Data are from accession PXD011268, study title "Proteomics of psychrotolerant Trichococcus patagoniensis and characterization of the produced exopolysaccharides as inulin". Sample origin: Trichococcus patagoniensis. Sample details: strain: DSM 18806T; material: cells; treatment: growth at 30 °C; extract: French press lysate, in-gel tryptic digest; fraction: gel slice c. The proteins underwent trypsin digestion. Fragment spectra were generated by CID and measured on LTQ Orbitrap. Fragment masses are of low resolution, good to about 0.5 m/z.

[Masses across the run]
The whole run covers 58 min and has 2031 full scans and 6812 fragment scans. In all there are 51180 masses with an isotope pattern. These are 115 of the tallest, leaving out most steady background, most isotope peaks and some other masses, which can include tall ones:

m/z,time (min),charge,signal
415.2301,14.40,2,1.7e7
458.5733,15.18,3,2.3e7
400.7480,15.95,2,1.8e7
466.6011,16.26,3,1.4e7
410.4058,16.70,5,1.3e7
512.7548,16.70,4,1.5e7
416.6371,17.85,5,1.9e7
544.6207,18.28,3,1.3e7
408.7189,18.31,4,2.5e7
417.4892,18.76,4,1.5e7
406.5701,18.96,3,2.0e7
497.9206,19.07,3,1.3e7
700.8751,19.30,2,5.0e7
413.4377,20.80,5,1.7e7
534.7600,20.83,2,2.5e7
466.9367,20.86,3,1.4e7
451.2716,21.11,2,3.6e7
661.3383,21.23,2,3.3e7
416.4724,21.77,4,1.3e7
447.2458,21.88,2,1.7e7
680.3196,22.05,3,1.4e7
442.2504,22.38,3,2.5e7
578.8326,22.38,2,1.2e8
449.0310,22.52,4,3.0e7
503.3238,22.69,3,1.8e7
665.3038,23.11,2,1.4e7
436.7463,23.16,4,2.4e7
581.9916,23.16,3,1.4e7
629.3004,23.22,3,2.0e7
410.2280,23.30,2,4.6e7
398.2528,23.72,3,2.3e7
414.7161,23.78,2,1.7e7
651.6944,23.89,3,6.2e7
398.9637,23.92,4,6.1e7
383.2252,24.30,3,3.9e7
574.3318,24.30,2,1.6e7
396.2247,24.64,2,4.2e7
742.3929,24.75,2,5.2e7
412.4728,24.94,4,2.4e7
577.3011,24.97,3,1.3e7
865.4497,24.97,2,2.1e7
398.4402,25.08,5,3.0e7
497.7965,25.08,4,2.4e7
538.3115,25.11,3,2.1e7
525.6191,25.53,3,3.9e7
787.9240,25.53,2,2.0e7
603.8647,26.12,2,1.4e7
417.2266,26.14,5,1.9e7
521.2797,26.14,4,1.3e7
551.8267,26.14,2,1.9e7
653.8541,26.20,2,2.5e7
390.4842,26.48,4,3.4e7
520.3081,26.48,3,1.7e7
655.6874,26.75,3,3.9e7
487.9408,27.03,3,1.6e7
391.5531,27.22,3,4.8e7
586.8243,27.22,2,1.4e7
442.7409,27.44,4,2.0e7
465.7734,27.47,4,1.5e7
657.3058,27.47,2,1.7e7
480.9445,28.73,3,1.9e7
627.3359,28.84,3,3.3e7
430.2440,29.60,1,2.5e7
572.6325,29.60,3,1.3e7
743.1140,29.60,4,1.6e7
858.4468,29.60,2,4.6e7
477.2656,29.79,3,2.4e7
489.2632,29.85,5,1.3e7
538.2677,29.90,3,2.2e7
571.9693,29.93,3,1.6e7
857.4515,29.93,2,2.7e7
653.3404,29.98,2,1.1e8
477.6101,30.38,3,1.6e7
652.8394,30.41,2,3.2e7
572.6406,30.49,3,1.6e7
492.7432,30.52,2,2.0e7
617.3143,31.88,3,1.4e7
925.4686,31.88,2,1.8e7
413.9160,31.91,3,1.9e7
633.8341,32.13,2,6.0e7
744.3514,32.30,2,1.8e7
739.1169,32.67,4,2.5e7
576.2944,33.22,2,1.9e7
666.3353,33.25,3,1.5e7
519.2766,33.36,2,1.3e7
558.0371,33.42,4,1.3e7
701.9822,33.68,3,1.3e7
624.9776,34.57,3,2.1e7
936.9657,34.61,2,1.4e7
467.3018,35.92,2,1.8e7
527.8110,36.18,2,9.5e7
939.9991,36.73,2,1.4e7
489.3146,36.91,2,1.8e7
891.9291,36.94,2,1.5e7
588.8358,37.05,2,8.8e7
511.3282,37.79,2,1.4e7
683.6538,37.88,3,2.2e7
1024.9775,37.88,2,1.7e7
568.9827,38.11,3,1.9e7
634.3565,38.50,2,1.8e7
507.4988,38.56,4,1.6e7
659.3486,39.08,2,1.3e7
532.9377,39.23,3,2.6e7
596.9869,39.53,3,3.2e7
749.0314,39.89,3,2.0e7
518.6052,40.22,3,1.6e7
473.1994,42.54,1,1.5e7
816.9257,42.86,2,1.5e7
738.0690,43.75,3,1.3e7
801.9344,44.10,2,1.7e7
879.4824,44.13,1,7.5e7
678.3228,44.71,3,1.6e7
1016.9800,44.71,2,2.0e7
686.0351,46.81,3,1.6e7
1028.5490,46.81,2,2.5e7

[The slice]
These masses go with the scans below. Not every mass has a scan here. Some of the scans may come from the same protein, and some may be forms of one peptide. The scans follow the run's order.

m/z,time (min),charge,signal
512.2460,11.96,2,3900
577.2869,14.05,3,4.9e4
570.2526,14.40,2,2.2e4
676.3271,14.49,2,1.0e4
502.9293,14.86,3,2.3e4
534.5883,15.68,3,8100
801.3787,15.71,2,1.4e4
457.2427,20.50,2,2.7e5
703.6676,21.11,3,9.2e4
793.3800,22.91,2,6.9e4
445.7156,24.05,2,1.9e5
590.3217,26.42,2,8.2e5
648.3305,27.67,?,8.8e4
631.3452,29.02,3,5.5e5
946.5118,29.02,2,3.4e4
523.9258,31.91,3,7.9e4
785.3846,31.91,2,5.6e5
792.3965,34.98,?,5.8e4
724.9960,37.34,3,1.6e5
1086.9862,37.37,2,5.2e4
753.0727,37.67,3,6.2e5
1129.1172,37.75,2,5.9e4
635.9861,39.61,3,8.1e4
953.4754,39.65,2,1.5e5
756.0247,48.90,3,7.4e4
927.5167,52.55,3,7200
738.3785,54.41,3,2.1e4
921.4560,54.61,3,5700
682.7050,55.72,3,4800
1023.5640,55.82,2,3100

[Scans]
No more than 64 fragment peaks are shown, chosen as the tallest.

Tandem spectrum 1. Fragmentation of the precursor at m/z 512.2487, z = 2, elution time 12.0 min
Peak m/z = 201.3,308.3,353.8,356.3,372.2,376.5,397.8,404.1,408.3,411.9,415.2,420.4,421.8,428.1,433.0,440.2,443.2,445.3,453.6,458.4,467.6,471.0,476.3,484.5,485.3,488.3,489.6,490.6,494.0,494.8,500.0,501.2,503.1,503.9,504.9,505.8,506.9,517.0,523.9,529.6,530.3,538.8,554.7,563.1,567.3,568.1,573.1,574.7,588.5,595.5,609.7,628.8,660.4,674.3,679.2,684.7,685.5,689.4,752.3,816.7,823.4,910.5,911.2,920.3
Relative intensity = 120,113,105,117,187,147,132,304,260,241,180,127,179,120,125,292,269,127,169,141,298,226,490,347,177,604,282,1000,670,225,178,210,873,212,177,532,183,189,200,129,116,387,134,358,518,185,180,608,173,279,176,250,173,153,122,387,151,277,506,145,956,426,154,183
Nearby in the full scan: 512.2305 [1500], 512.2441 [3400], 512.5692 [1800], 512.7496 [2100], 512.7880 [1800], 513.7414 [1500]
Putative peptide: ISAGQYNDR (confidence 0.70)
Source protein: Uncharacterized protein (C8U37_11125, A0A2T5IJE5), if the peptide is right
Peak assignments: 404.1 = y3+ +NDR; 567.3 = y4+ +Y; 752.3 = y6+ +GQ; 823.4 = y7+ +A; 910.5 = y8+ +S; 201.3 = b2+ +IS; 440.2 = b5-NH3+; 503.1 = precursor-H2O++; 568.1 = y4+ isotope

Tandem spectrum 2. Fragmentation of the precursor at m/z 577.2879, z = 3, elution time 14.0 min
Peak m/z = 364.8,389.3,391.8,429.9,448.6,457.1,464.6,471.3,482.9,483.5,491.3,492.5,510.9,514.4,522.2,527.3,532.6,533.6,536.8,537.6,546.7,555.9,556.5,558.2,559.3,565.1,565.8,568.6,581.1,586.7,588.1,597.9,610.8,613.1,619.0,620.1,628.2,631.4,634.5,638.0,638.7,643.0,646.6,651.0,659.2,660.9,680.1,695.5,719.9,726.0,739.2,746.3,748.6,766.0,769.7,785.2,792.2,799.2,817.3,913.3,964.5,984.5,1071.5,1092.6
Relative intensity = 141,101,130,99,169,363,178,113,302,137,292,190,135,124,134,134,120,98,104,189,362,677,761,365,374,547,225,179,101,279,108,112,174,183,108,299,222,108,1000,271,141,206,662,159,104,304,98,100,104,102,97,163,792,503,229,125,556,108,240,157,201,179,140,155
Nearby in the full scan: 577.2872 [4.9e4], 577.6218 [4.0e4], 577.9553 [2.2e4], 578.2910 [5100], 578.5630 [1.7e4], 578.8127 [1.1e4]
Putative peptide: KTSQITSAM[+15.9949]QM[+15.9949]VSASK (confidence 0.99)
Source protein: ATP synthase gamma chain (atpG, A0A2T5IN58)
Peak assignments: 491.3 = y5+; 913.3 = y8+ +M[+15.9949]QM[+15.9949]; 457.1 = y8++; 984.5 = y9+ +A; 1071.5 = y10+ +S; 586.7 = y11++ +T; 558.2 = b5+; 659.2 = b6+ +T; 746.3 = b7+ +S; 817.3 = b8+ +A; 964.5 = b9+ +M[+15.9949]; 482.9 = b9++; 1092.6 = b10+ +Q; 546.7 = b10++; 748.6 = b14++; 792.2 = b15++ +S; 660.9 = b12-H2O++; 620.1 = b11++ or y6-H2O+

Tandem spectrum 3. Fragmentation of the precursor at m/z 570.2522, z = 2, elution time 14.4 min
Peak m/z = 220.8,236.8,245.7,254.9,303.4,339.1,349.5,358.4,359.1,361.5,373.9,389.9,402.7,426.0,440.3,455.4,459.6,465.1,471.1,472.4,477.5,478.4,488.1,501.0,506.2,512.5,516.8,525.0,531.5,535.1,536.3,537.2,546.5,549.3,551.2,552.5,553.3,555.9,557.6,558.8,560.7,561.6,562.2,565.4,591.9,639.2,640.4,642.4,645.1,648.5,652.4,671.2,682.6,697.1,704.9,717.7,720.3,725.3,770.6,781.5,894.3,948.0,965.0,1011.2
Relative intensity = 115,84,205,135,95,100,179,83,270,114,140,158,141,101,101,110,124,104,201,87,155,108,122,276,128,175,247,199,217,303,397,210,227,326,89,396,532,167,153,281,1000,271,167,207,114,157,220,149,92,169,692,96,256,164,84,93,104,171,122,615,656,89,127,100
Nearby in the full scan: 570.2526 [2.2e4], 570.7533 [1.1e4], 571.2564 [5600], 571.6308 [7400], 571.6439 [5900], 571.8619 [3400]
Putative peptide: MNLESSESSR (confidence 0.99)
Source protein: Cysteine desulfurase (C8U37_101144, A0A2T5IR65)
Peak assignments: 565.4 = y5+; 652.4 = y6+ +S; 781.5 = y7+ +E; 894.3 = y8+ +L; 359.1 = b3+ +MNL; 488.1 = b4+ +E; 471.1 = b4-NH3+

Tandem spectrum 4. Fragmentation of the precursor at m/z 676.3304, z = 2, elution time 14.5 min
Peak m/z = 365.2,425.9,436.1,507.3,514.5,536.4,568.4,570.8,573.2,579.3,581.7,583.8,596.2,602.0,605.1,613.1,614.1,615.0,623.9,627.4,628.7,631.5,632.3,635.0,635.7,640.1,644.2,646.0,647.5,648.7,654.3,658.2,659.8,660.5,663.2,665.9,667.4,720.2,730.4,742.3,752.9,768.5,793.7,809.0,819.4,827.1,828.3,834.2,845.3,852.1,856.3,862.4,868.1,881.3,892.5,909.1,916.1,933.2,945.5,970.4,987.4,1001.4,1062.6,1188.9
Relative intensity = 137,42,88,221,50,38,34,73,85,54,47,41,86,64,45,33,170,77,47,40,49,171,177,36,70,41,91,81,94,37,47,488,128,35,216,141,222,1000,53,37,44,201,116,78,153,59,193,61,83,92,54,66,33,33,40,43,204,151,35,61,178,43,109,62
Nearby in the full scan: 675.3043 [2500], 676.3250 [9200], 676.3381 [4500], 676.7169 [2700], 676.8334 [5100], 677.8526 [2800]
Putative peptide: STTENVGGVAAM[+15.9949]AK (confidence 0.99)
Source protein: Cysteine desulfurase (C8U37_101144, A0A2T5IR65)
Peak assignments: 365.2 = y3+ +M[+15.9949]AK; 436.1 = y4+ +A; 507.3 = y5+ +A; 663.2 = y7+ +GV; 720.2 = y8+ +G; 819.4 = y9+ +V; 933.2 = y10+ +N; 1062.6 = y11+ +E; 632.3 = b6+; 845.3 = b9+ +GGV; 987.4 = b11+ +AA; 614.1 = b6-H2O+; 828.3 = b9-NH3+; 970.4 = b11-NH3+; 667.4 = precursor-H2O++; 615.0 = b6-H2O+ isotope

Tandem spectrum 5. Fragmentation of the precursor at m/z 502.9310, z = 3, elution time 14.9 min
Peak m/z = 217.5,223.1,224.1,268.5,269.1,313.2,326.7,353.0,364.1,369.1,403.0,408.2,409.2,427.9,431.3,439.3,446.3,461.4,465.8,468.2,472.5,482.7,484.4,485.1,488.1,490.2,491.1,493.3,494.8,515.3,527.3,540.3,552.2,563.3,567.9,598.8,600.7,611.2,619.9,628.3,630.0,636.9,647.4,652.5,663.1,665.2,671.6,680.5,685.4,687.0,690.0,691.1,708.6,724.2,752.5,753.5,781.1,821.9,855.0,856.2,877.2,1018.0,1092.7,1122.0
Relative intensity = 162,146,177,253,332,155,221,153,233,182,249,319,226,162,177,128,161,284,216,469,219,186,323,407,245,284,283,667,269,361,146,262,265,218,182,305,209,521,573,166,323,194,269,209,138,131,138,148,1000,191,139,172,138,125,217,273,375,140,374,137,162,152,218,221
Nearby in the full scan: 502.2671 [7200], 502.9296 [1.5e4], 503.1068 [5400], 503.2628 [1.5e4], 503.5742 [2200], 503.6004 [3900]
Putative peptide: HMIASSVEHPAVTK (confidence 0.99)
Source protein: Cysteine desulfurase (C8U37_101144, A0A2T5IR65)
Peak assignments: 515.3 = y5+; 326.7 = y6++ +H; 781.1 = y7+ +E; 484.4 = y9++ +SV; 563.3 = y11++ +AS; 619.9 = y12++ +I; 685.4 = y13++ +M; 269.1 = b2+ +HM; 540.3 = b5+ +IAS; 630.0 = b12++

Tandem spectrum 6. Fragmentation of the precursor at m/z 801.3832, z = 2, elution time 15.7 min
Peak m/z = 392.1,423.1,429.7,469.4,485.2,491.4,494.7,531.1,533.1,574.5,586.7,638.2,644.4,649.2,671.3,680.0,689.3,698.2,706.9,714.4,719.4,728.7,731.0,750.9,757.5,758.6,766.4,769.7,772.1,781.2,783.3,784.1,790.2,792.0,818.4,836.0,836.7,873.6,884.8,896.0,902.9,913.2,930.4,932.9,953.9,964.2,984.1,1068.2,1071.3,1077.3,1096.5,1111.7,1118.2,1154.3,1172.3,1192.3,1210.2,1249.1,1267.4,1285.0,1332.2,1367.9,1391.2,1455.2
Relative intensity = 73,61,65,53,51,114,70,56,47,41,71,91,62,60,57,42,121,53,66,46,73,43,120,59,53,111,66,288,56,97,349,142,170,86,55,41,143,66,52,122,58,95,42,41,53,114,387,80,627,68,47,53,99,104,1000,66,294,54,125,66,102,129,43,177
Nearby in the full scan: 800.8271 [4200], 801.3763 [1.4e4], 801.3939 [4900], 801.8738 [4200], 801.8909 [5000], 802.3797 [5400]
Against scan 2, the neutral mass is about 128.09 Da lighter. Recurring here: that scan's y5+, y8+, y9+, y10+ and y11++. Shifted by that mass: that scan's b6+ to 531.1 (b5+ here), b8+ to 689.3 (b7+ here), b9+ to 836.0 (b8+ here), b10+ to 964.2 (b9+ here).
Putative peptide: TSQITSAM[+15.9949]QM[+15.9949]VSASK (confidence 0.99)
Source protein: ATP synthase gamma chain (atpG, A0A2T5IN58)
Peak assignments: 392.1 = y4+; 491.4 = y5+ +V; 638.2 = y6+ +M[+15.9949]; 766.4 = y7+ +Q; 913.2 = y8+ +M[+15.9949]; 984.1 = y9+ +A; 1071.3 = y10+ +S; 1172.3 = y11+ +T; 586.7 = y11++; 750.9 = y14++ +SQI; 531.1 = b5+; 689.3 = b7+ +SA; 836.0 = b8+ +M[+15.9949]; 964.2 = b9+ +Q; 1210.2 = b11+ +M[+15.9949]V; 1154.3 = y11-H2O+; 1267.4 = y12-H2O+; 1192.3 = b11-H2O+; 792.0 = precursor-H2O++

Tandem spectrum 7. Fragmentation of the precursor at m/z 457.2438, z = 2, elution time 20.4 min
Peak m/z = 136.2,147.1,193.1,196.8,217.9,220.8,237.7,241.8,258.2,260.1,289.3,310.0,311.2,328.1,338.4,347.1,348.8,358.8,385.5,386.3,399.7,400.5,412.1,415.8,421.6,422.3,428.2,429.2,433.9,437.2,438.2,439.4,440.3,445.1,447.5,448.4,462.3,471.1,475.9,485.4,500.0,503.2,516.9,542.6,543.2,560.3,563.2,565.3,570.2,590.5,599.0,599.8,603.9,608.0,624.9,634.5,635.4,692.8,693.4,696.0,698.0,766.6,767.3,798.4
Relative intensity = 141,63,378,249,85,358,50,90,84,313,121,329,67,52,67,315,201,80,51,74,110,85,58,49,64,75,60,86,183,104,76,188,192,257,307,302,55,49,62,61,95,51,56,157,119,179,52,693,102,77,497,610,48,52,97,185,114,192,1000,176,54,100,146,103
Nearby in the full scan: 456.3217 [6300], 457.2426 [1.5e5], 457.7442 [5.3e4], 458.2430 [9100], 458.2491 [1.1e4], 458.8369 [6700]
Putative peptide: GYQLYAAK (confidence 0.90)
Source protein: ATP synthase gamma chain (atpG, A0A2T5IN58)
Peak assignments: 147.1 = y1+ +K; 289.3 = y3+ +AA; 565.3 = y5+ +LY; 693.4 = y6+ +Q; 347.1 = y6++; 220.8 = b2+ +GY; 462.3 = b4+ +QL; 767.3 = b7+ +YAA; 445.1 = b4-NH3+; 193.1 = a2+; 136.2 = imm. Y

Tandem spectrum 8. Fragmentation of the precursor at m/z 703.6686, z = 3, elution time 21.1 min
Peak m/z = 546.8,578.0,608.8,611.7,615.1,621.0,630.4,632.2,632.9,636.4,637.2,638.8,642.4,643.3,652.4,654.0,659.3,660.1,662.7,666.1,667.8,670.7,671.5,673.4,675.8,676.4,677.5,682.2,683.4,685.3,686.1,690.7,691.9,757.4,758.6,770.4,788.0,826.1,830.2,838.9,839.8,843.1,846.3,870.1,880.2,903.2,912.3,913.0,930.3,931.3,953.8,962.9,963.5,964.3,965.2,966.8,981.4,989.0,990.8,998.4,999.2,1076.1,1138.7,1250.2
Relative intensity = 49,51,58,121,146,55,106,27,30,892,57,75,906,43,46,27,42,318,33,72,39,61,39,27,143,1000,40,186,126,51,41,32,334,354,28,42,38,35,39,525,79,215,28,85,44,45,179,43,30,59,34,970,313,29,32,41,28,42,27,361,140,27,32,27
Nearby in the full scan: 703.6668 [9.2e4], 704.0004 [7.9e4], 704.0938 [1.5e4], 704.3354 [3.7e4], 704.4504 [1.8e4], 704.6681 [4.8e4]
Putative peptide: IATM[+15.9949]YYEEGM[+15.9949]TQAEIAKK (confidence 0.99)
Source protein: DNA-binding transcriptional regulator LsrR (DeoR family) (C8U37_11149, A0A2T5IJE7)
Peak assignments: 659.3 = y6+; 546.8 = y10++; 675.8 = y12++ +EE; 757.4 = y13++ +Y; 838.9 = y14++ +Y; 912.3 = y15++ +M[+15.9949]; 962.9 = y16++ +T; 998.4 = y17++ +A; 611.7 = y11++ or b10++; 642.4 = y16+++ or y6-NH3+

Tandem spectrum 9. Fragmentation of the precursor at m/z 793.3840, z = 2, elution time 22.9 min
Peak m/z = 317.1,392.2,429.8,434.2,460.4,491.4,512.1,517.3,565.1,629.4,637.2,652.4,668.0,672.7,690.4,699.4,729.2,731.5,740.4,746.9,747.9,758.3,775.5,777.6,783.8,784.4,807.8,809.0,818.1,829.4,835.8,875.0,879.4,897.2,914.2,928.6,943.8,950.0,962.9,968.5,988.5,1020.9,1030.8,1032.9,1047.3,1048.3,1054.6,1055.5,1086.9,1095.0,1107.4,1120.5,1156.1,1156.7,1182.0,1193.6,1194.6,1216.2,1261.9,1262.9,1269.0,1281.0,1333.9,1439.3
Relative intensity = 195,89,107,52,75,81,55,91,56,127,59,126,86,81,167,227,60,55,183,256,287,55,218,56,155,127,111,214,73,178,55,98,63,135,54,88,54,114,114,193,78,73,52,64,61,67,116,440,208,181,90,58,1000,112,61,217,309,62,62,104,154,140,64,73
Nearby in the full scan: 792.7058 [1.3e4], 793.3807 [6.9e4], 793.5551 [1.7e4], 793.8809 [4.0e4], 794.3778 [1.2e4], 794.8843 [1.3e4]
Relative to scan 6, this peptide measures about 16.00 Da lighter. The peaks in common include that scan's y4+ and y5+. Moved by the same mass: that scan's b11+ to 1194.6, y8+ to 897.2, y9+ to 968.5, y10+ to 1055.5, y11+ to 1156.1.
Putative peptide: TSQITSAM[+15.9949]QMVSASK (confidence 0.75) / TSQITSAMQM[+15.9949]VSASK (confidence 0.25)
Source protein: ATP synthase gamma chain (atpG, A0A2T5IN58)
Peak assignments, taking the likeliest candidate: 392.2 = y4+; 491.4 = y5+ +V; 897.2 = y8+ +M[+15.9949]QM; 968.5 = y9+ +A; 1055.5 = y10+ +S; 1156.1 = y11+ +T; 699.4 = y13++ +QI; 317.1 = b3+ +TSQ; 1194.6 = b11+; 879.4 = y8-H2O+; 784.4 = precursor-H2O++

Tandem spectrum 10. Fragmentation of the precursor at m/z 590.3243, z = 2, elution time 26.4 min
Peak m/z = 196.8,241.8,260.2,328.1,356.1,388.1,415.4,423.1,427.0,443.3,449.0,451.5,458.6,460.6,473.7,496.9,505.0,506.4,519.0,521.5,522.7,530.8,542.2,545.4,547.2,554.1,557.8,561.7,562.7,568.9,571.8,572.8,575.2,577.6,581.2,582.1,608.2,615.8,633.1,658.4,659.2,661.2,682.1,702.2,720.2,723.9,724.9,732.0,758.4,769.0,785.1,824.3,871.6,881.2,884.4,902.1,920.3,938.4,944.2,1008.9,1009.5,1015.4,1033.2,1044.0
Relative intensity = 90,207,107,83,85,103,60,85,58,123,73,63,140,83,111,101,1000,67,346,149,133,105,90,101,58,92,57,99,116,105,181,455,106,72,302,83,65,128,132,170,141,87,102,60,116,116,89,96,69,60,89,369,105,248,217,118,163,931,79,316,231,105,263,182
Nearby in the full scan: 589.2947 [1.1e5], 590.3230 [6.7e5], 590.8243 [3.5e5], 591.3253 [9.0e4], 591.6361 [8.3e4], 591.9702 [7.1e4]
Putative peptide: GLAGGYNSSILK (confidence 0.99)
Source protein: ATP synthase gamma chain (atpG, A0A2T5IN58)
Peak assignments: 547.2 = y5+; 661.2 = y6+ +N; 824.3 = y7+ +Y; 881.2 = y8+ +G; 938.4 = y9+ +G; 1009.5 = y10+ +A; 505.0 = y10++; 561.7 = y11++ +L; 241.8 = b3+ +GLA; 356.1 = b5+ +GG; 519.0 = b6+ +Y; 633.1 = b7+ +N; 720.2 = b8+ +S; 920.3 = b10+ +SI; 1033.2 = b11+ +L; 702.2 = b8-H2O+; 902.1 = b10-H2O+; 1015.4 = b11-H2O+; 328.1 = a5+; 581.2 = precursor-H2O++

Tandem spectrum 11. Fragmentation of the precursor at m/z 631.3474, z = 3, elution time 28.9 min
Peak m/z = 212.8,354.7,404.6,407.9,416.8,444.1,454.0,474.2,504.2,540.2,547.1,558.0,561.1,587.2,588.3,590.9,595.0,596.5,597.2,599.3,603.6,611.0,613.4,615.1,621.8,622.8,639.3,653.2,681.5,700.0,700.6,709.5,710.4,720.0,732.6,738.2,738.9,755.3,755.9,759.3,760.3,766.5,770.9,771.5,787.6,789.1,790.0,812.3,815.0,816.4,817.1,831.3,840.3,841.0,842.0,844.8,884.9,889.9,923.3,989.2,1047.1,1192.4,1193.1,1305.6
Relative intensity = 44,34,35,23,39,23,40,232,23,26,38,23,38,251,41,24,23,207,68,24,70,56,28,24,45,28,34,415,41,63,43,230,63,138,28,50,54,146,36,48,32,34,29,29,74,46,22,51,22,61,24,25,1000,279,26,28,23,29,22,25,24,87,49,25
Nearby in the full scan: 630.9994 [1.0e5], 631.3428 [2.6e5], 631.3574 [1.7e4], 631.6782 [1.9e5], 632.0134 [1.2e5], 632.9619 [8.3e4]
Putative peptide: IVGLAAQHESDAIIGVGGGK (confidence 0.99)
Source protein: Putative oxidoreductase (C8U37_105106, A0A2T5IN10)
Peak assignments: 474.2 = y6+; 587.2 = y7+ +I; 720.0 = y15++; 755.3 = y16++ +A; 840.3 = y18++ +GL; 889.9 = y19++ +V; 561.1 = b11++; 1192.4 = b12+ +A; 596.5 = b12++; 1305.6 = b13+ +I; 709.5 = b14++ +I; 816.4 = b17++ +GVG; 844.8 = b18++ +G; 653.2 = b7+ or b13++; 588.3 = y7+ isotope

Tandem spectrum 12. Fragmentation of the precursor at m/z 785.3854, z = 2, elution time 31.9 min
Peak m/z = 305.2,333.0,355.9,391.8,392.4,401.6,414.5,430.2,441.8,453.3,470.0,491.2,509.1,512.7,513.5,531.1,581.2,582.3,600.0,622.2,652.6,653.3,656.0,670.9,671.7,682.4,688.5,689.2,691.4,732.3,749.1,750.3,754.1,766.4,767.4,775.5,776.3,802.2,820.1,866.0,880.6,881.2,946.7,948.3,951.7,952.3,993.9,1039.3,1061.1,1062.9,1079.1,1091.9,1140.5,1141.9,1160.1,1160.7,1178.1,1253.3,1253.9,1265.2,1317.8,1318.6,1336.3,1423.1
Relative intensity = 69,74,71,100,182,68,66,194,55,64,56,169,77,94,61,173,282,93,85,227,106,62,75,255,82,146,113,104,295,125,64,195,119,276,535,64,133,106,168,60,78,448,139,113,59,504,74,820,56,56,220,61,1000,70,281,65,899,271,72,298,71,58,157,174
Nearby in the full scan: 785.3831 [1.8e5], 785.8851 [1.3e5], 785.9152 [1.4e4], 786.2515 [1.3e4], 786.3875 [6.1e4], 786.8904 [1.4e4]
Compared with scan 6, the neutral mass is about 32.00 Da lighter. Recurring here: scan 6's b5+, b7+ and y5+. Moved by the same mass: scan 6's b11+ to 1178.1, y8+ to 881.2, y9+ to 952.3, y10+ to 1039.3, y11+ to 1140.5.
Putative peptide: TSQITSAMQMVSASK (confidence 0.99)
Source protein: ATP synthase gamma chain (atpG, A0A2T5IN58)
Peak assignments: 305.2 = y3+ +ASK; 491.2 = y5+ +VS; 622.2 = y6+ +M; 750.3 = y7+ +Q; 881.2 = y8+ +M; 952.3 = y9+ +A; 1039.3 = y10+ +S; 1140.5 = y11+ +T; 1253.3 = y12+ +I; 691.4 = y13++ +Q; 430.2 = b4+; 531.1 = b5+ +T; 689.2 = b7+ +SA; 820.1 = b8+ +M; 948.3 = b9+ +Q; 1079.1 = b10+ +M; 1178.1 = b11+ +V; 1265.2 = b12+ +S; 1336.3 = b13+ +A; 682.4 = y13-H2O++; 600.0 = b6-H2O+; 802.2 = b8-H2O+; 1061.1 = b10-H2O+; 776.3 = precursor-H2O++

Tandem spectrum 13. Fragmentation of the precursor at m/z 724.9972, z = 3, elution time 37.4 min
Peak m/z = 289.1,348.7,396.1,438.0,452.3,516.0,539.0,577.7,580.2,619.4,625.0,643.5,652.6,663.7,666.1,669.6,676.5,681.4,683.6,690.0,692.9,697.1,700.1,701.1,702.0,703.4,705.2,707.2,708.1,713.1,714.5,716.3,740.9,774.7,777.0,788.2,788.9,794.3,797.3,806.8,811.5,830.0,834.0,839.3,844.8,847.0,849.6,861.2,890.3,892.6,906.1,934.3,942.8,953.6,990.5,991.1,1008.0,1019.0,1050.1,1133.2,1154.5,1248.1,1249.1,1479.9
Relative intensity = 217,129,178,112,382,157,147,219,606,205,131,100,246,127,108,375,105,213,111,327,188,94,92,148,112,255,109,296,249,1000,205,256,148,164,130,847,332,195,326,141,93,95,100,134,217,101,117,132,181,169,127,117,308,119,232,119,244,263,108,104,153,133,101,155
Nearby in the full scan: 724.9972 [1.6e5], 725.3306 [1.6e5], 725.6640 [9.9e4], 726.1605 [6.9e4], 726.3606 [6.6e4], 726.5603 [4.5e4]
Putative peptide: SATDNATNMINDMTIQYNR (confidence 0.99)
Source protein: ATP synthase gamma chain (atpG, A0A2T5IN58)
Peak assignments: 289.1 = y2+ +NR; 452.3 = y3+ +Y; 580.2 = y4+ +Q; 794.3 = y6+ +TI; 1154.5 = y9+ +NDM; 577.7 = y9++; 700.1 = y11++ +MI; 1008.0 = y17++; 625.0 = b12++; 690.0 = b13++ +M; 740.9 = b14++ +T; 797.3 = b15++ +I; 861.2 = b16++ +Q; 942.8 = b17++ +Y; 788.2 = b15-H2O++

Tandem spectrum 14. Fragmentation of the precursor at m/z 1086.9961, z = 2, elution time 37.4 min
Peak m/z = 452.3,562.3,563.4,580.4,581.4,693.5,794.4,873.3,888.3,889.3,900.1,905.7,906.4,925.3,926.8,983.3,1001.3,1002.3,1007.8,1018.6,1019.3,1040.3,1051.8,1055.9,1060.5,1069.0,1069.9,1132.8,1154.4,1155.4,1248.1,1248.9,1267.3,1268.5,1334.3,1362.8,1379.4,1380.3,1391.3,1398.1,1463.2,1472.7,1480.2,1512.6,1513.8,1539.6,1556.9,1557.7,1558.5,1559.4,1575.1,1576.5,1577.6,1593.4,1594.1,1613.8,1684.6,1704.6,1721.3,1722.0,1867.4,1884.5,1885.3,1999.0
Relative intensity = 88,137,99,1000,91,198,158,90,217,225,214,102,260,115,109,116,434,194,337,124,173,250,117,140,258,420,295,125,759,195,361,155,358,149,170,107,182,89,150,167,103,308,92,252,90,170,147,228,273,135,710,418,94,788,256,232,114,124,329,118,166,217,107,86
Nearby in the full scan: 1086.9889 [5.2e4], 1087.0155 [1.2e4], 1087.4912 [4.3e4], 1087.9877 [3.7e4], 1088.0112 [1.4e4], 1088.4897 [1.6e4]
Same neutral mass as scan 13, in a different charge state and at about the same time. The peaks in common include that scan's y3+, y4+, y6+, y9+ and y17++.
Putative peptide: SATDNATNMINDMTIQYNR (confidence 0.99)
Source protein: ATP synthase gamma chain (atpG, A0A2T5IN58)
Peak assignments: 452.3 = y3+ +YNR; 580.4 = y4+ +Q; 693.5 = y5+ +I; 794.4 = y6+ +T; 925.3 = y7+ +M; 1040.3 = y8+ +D; 1154.4 = y9+ +N; 1267.3 = y10+ +I; 1512.6 = y12+ +NM; 1613.8 = y13+ +T; 1684.6 = y14+ +A; 900.1 = y15++ +N; 1007.8 = y17++ +TD; 906.4 = b9+; 1019.3 = b10+ +I; 1248.1 = b12+ +ND; 1379.4 = b13+ +M; 1593.4 = b15+ +TI; 1884.5 = b17+ +QY; 888.3 = b9-H2O+; 889.3 = b9-NH3+; 1001.3 = b10-H2O+; 1576.5 = b15-NH3+; 1704.6 = b16-NH3+; 581.4 = y4+ isotope; 1155.4 = y9+ isotope; 1248.9 = b12+ isotope; 1380.3 = b13+ isotope; 1513.8 = y12+ isotope; 1577.6 = b15-NH3+ isotope; 1885.3 = b17+ isotope

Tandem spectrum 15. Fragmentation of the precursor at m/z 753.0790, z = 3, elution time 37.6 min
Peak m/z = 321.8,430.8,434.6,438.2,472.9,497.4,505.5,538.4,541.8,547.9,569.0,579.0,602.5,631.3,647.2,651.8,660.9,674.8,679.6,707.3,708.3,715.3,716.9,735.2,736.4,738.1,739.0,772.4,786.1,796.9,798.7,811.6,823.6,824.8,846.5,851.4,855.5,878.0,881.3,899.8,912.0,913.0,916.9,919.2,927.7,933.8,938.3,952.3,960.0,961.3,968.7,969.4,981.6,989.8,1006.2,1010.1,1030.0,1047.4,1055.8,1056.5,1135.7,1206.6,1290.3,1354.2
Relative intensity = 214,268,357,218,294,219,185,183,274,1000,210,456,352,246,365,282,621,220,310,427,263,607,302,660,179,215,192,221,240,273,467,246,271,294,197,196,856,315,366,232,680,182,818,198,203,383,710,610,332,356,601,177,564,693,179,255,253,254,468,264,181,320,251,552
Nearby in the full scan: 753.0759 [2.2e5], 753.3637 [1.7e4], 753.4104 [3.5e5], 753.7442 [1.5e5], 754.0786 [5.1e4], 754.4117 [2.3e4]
Compared with scan 10, this peptide measures about 1077.58 Da heavier. Recurring here: scan 10's y6+, y8+ and y9+.
Putative peptide: TGYLIISSDKGLAGGYNSSILK (confidence 0.99)
Source protein: ATP synthase gamma chain (atpG, A0A2T5IN58)
Peak assignments: 660.9 = y6+; 881.3 = y8+ +GY; 938.3 = y9+ +G; 912.0 = y18++; 968.7 = y19++ +L; 321.8 = b3+ +TGY; 547.9 = b5+ +LI; 716.9 = b15++; 1055.8 = b21++; 1290.3 = y13-NH3+; 798.7 = y16++ or b16++; 855.5 = y17++ or b17++

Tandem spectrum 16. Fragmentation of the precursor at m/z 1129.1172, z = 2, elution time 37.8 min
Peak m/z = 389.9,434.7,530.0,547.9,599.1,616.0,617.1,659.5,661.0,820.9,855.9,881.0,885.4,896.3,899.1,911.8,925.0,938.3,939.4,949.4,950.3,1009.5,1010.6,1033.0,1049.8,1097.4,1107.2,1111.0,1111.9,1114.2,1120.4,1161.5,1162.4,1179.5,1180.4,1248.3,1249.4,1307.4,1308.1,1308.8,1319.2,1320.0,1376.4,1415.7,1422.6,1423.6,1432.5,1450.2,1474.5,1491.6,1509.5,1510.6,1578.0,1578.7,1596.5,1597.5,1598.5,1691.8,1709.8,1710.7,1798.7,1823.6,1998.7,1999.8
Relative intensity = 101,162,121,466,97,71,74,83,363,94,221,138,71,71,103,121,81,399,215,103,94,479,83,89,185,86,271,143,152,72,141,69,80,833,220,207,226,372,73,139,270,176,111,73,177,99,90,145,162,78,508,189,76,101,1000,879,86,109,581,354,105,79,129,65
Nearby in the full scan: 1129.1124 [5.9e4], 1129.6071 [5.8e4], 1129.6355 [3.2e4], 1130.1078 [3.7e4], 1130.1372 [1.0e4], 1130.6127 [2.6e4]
Same neutral mass as scan 15, in a different charge state and at about the same time. Shared peaks include that scan's b5+, y8+, y9+ and y18++.
Putative peptide: TGYLIISSDKGLAGGYNSSILK (confidence 0.99)
Source protein: ATP synthase gamma chain (atpG, A0A2T5IN58)
Peak assignments: 881.0 = y8+; 938.3 = y9+ +G; 1009.5 = y10+ +A; 1179.5 = y12+ +GL; 1307.4 = y13+ +K; 1422.6 = y14+ +D; 1509.5 = y15+ +S; 1596.5 = y16+ +S; 1709.8 = y17+ +I; 911.8 = y18++ +I; 1049.8 = y20++ +YL; 547.9 = b5+; 1248.3 = b12+; 1376.4 = b14+ +AG; 1161.5 = y12-H2O+; 1162.4 = y12-NH3+; 1491.6 = y15-H2O+; 1107.2 = a11+; 530.0 = b5-H2O+ or y5-NH3+; 661.0 = y6+ or b6+; 855.9 = b17++ or y17++; 1578.7 = b16-H2O+ or y16-H2O+; 939.4 = y9+ isotope; 1010.6 = y10+ isotope; 1180.4 = y12+ isotope; 1423.6 = y14+ isotope; 1510.6 = y15+ isotope; 1597.5 = y16+ isotope; 1710.7 = y17+ isotope

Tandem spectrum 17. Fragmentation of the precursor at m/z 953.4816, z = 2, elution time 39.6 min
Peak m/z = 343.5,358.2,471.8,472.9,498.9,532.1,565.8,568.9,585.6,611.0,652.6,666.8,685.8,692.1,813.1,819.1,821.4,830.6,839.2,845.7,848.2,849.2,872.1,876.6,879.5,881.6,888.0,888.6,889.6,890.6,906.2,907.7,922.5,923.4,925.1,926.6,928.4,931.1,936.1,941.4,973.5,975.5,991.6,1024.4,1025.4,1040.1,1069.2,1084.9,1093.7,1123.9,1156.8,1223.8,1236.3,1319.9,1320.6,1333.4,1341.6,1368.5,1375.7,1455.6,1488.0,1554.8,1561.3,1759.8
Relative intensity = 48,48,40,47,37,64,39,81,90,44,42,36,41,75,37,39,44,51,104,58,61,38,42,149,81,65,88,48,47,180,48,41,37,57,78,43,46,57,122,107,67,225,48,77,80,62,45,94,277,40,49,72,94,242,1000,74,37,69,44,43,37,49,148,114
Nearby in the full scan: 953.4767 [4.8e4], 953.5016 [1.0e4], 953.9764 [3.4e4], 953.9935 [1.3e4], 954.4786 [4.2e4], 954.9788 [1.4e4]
Putative peptide: DLNDQPSFTEVSDIVVK (confidence 0.99)
Source protein: ATP synthase gamma chain (atpG, A0A2T5IN58)
Peak assignments: 888.6 = y8+; 1320.6 = y12+; 839.2 = y15++ +NDQ; 1333.4 = b12+; 1759.8 = b16+; 568.9 = y10++ or b5-NH3+

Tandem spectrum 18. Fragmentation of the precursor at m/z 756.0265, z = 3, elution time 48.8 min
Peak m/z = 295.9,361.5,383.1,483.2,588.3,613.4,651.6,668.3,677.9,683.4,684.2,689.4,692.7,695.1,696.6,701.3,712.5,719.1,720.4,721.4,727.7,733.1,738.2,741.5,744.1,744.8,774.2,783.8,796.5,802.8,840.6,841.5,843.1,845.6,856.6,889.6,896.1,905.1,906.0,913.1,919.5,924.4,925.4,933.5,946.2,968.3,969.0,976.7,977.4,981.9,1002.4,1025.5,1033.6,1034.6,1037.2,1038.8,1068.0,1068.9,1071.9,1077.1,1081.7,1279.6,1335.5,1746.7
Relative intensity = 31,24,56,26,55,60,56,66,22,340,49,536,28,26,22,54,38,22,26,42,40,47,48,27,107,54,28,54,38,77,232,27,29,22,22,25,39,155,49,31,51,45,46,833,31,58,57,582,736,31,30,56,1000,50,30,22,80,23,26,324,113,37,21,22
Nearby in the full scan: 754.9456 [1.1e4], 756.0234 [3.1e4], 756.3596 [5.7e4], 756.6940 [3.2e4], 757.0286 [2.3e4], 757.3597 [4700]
Putative peptide: ISLSGENTESEAEAFIEHFR (confidence 0.99)
Source protein: Cysteine desulfurase (C8U37_101144, A0A2T5IR65)
Peak assignments: 588.3 = y4+; 919.5 = y7+ +AFI; 1335.5 = y11+; 668.3 = y11++; 733.1 = y12++ +E; 840.6 = y14++ +NT; 905.1 = y15++ +E; 933.5 = y16++ +G; 977.4 = y17++ +S; 1033.6 = y18++ +L; 689.4 = y18+++; 1077.1 = y19++ +S; 1068.0 = y19-H2O++

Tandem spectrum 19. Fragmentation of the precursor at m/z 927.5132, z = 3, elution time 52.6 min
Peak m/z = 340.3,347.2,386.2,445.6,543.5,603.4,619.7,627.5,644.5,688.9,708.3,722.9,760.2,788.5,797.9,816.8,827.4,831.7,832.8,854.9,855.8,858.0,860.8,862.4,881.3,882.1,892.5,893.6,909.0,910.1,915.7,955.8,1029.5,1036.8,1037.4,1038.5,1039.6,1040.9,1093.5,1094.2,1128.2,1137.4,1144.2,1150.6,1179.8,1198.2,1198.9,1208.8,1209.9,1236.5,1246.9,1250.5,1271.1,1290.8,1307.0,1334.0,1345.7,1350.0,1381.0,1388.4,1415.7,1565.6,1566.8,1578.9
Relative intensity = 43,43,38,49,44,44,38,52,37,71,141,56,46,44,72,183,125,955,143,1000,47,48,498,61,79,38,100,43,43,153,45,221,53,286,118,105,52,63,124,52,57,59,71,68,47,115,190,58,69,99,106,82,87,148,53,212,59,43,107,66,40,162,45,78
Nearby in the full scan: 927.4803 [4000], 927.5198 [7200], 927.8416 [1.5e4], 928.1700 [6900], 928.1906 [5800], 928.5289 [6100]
Putative peptide: ISSPPLIYPSFYGIDISKSAELIAAK (confidence 0.90)
Source protein: Amidophosphoribosyltransferase (purF, A0A2T5IIH2)
Peak assignments: 644.5 = y6+; 1415.7 = y14+; 1578.9 = y15+ +Y; 955.8 = y18++ +PSF; 1036.8 = y19++ +Y; 1093.5 = y20++ +I; 1198.9 = y22++ +PL; 1290.8 = y24++ +SP; 860.8 = y24+++; 1246.9 = b23++; 627.5 = y6-NH3+; 816.8 = b15-H2O++; 708.3 = b7+ or y14++; 831.7 = y23+++ or b23+++

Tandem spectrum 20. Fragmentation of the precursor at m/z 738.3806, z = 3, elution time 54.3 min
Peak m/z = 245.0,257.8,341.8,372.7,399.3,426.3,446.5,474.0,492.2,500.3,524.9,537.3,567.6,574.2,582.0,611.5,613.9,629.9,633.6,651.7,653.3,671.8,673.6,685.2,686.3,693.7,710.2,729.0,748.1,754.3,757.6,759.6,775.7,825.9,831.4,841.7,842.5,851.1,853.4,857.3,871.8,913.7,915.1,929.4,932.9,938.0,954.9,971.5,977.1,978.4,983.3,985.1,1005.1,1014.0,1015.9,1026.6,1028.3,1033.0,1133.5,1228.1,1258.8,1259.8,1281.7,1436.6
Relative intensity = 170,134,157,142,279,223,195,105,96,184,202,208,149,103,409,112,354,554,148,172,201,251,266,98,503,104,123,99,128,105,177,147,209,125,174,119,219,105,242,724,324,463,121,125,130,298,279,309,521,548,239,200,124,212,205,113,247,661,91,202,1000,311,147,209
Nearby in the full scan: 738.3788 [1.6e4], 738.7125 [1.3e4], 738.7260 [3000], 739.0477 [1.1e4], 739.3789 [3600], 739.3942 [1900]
Putative peptide: WAEIDNLIPFYEHLDIPK (confidence 0.99)
Source protein: Putative oxidoreductase (C8U37_105106, A0A2T5IN10)
Peak assignments: 426.3 = y7++; 1258.8 = y10+ +PFY; 629.9 = y10++; 686.3 = y11++ +I; 857.3 = y14++ +DNL; 913.7 = y15++ +I; 978.4 = y16++ +E; 1014.0 = y17++ +A; 500.3 = b4+; 842.5 = b7+ +DNL; 871.8 = b14++; 929.4 = b15++ +D; 1259.8 = y10+ isotope

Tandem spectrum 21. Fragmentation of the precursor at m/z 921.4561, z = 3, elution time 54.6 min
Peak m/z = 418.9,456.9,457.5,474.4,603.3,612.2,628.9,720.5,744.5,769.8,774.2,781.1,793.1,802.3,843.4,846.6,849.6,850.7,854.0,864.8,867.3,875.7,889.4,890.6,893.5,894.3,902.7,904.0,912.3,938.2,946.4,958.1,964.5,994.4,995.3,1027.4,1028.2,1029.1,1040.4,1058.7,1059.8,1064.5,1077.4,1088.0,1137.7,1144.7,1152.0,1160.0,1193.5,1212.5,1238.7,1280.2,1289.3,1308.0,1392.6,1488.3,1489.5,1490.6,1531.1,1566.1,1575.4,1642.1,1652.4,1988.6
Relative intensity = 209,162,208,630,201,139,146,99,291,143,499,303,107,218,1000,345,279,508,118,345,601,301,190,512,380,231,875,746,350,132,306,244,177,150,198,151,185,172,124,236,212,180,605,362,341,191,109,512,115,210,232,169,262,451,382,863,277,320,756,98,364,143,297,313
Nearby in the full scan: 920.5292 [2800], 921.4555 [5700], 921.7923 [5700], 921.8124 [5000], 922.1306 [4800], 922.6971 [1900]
Putative peptide: IDTSETGFLITPEDLTAALDANPETK (confidence 0.90)
Source protein: Aminotransferase (C8U37_1308, A0A2T5I8U2)
Peak assignments: 474.4 = y4+; 774.2 = y7+ +DAN; 744.5 = y14++; 793.1 = y15++ +P; 843.4 = y16++ +T; 1058.7 = y20++; 964.5 = b9+; 1077.4 = b10+ +I; 867.3 = b16++; 902.7 = b17++ +A; 938.2 = b18++ +A; 995.3 = b19++ +L; 1088.0 = b21++ +DA; 1193.5 = b23++ +NP; 946.4 = b9-H2O+

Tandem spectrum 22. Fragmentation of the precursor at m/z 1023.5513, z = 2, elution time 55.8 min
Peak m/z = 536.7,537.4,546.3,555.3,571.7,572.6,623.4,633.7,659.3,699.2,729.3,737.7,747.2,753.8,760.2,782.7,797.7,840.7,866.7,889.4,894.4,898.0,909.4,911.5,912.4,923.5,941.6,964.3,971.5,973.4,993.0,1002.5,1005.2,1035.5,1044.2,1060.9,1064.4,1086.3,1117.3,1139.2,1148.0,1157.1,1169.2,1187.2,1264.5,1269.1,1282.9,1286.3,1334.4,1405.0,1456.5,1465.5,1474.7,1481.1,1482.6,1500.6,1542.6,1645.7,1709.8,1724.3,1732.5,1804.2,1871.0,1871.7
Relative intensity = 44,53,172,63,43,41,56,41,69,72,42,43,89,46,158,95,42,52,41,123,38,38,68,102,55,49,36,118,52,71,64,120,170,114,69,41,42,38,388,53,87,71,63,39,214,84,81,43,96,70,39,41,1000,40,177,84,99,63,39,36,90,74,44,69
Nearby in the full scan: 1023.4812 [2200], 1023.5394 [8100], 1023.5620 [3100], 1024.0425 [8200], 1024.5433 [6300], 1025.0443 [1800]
Putative peptide: LSISGNPLFDIETIELER (confidence 0.99)
Source protein: Probable nicotinate-nucleotide adenylyltransferase (nadD, A0A2T5IR34)
Peak assignments: 546.3 = y4+; 659.3 = y5+ +I; 760.2 = y6+ +T; 889.4 = y7+ +E; 1002.5 = y8+ +I; 1117.3 = y9+ +D; 1264.5 = y10+ +F; 1474.7 = y12+ +PL; 737.7 = y12++; 1645.7 = y14+ +GN; 923.5 = y16++ +IS; 1500.6 = b14+; 1871.7 = b17+ +ELE; 555.3 = b6-NH3+; 911.5 = b9-H2O+; 1482.6 = b14-H2O+

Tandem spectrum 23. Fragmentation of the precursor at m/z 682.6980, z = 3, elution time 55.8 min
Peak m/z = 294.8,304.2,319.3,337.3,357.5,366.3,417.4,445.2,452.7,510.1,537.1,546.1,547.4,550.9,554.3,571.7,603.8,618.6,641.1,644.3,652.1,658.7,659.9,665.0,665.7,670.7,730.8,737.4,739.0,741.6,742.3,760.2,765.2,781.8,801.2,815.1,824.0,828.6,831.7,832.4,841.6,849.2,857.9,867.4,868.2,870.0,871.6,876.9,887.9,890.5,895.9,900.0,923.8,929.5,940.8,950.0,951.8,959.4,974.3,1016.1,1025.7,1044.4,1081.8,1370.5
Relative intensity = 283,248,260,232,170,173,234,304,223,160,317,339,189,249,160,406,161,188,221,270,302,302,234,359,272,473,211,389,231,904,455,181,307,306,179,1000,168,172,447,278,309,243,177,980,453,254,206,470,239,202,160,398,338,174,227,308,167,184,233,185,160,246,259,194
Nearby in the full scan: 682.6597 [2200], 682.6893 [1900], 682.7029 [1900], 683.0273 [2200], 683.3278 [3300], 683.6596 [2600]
Putative peptide: LSISGNPLFDIETIELER (confidence 0.99)
Source protein: Probable nicotinate-nucleotide adenylyltransferase (nadD, A0A2T5IR34)
Peak assignments: 304.2 = y2+ +ER; 417.4 = y3+ +L; 546.1 = y4+ +E; 445.2 = y7++ +ETI; 867.4 = y15++; 923.8 = y16++ +I; 929.5 = b9+; 1044.4 = b10+ +D; 644.3 = b12++ +IE; 554.3 = b6-H2O+

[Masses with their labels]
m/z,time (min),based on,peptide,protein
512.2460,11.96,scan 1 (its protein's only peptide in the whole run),ISAGQYNDR (uncertain),"Uncharacterized protein (A0A2T5IJE5), if the peptide is right (rests on one peptide)"
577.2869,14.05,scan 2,KTSQITSAM[+15.9949]QM[+15.9949]VSASK,atpG
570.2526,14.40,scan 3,MNLESSESSR,Cysteine desulfurase (A0A2T5IR65)
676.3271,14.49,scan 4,STTENVGGVAAM[+15.9949]AK,Cysteine desulfurase (A0A2T5IR65)
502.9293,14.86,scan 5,HMIASSVEHPAVTK,Cysteine desulfurase (A0A2T5IR65)
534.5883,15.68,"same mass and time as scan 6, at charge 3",TSQITSAM[+15.9949]QM[+15.9949]VSASK,atpG
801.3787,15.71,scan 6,TSQITSAM[+15.9949]QM[+15.9949]VSASK,atpG
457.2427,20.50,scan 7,GYQLYAAK,atpG
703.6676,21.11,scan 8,IATM[+15.9949]YYEEGM[+15.9949]TQAEIAKK,DNA-binding transcriptional regulator LsrR (DeoR family) (A0A2T5IJE7)
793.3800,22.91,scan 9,TSQITSAM[+15.9949]QMVSASK (site uncertain),atpG
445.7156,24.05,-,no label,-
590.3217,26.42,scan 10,GLAGGYNSSILK,atpG
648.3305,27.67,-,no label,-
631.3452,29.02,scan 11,IVGLAAQHESDAIIGVGGGK,Putative oxidoreductase (A0A2T5IN10)
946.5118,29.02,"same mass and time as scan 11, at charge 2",IVGLAAQHESDAIIGVGGGK,Putative oxidoreductase (A0A2T5IN10)
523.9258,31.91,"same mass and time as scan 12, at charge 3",TSQITSAMQMVSASK,atpG
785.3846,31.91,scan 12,TSQITSAMQMVSASK,atpG
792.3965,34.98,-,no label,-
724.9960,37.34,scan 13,SATDNATNMINDMTIQYNR,atpG
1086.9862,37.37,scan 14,SATDNATNMINDMTIQYNR,atpG
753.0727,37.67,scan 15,TGYLIISSDKGLAGGYNSSILK,atpG
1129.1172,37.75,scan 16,TGYLIISSDKGLAGGYNSSILK,atpG
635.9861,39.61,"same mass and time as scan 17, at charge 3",DLNDQPSFTEVSDIVVK,atpG
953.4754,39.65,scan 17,DLNDQPSFTEVSDIVVK,atpG
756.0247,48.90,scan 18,ISLSGENTESEAEAFIEHFR,Cysteine desulfurase (A0A2T5IR65)
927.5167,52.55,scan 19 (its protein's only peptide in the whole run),ISSPPLIYPSFYGIDISKSAELIAAK,purF (rests on one peptide)
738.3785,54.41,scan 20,WAEIDNLIPFYEHLDIPK,Putative oxidoreductase (A0A2T5IN10)
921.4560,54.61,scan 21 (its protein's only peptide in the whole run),IDTSETGFLITPEDLTAALDANPETK,Aminotransferase (A0A2T5I8U2) (rests on one peptide)
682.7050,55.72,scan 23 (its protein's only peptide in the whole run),LSISGNPLFDIETIELER,nadD (rests on one peptide)
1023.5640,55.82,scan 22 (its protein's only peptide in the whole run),LSISGNPLFDIETIELER,nadD (rests on one peptide)

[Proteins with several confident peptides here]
- Scans 2, 6, 7, 9, 10, 12, 13, 14, 15, 16 and 17: 7 peptides of ATP synthase gamma chain (atpG, A0A2T5IN58). These scans cover residues 17-32, 42-49, 93-114, 156-172 and 266-284 of its 306 residues.
- Scans 3, 4, 5 and 18: 4 peptides of Cysteine desulfurase (C8U37_101144, A0A2T5IR65). These scans cover residues 90-103, 234-247, 251-260 and 349-368 of its 378 residues.
- Scans 11 and 20: 2 peptides of Putative oxidoreductase (C8U37_105106, A0A2T5IN10). These scans cover residues 79-98 and 295-312 of its 370 residues.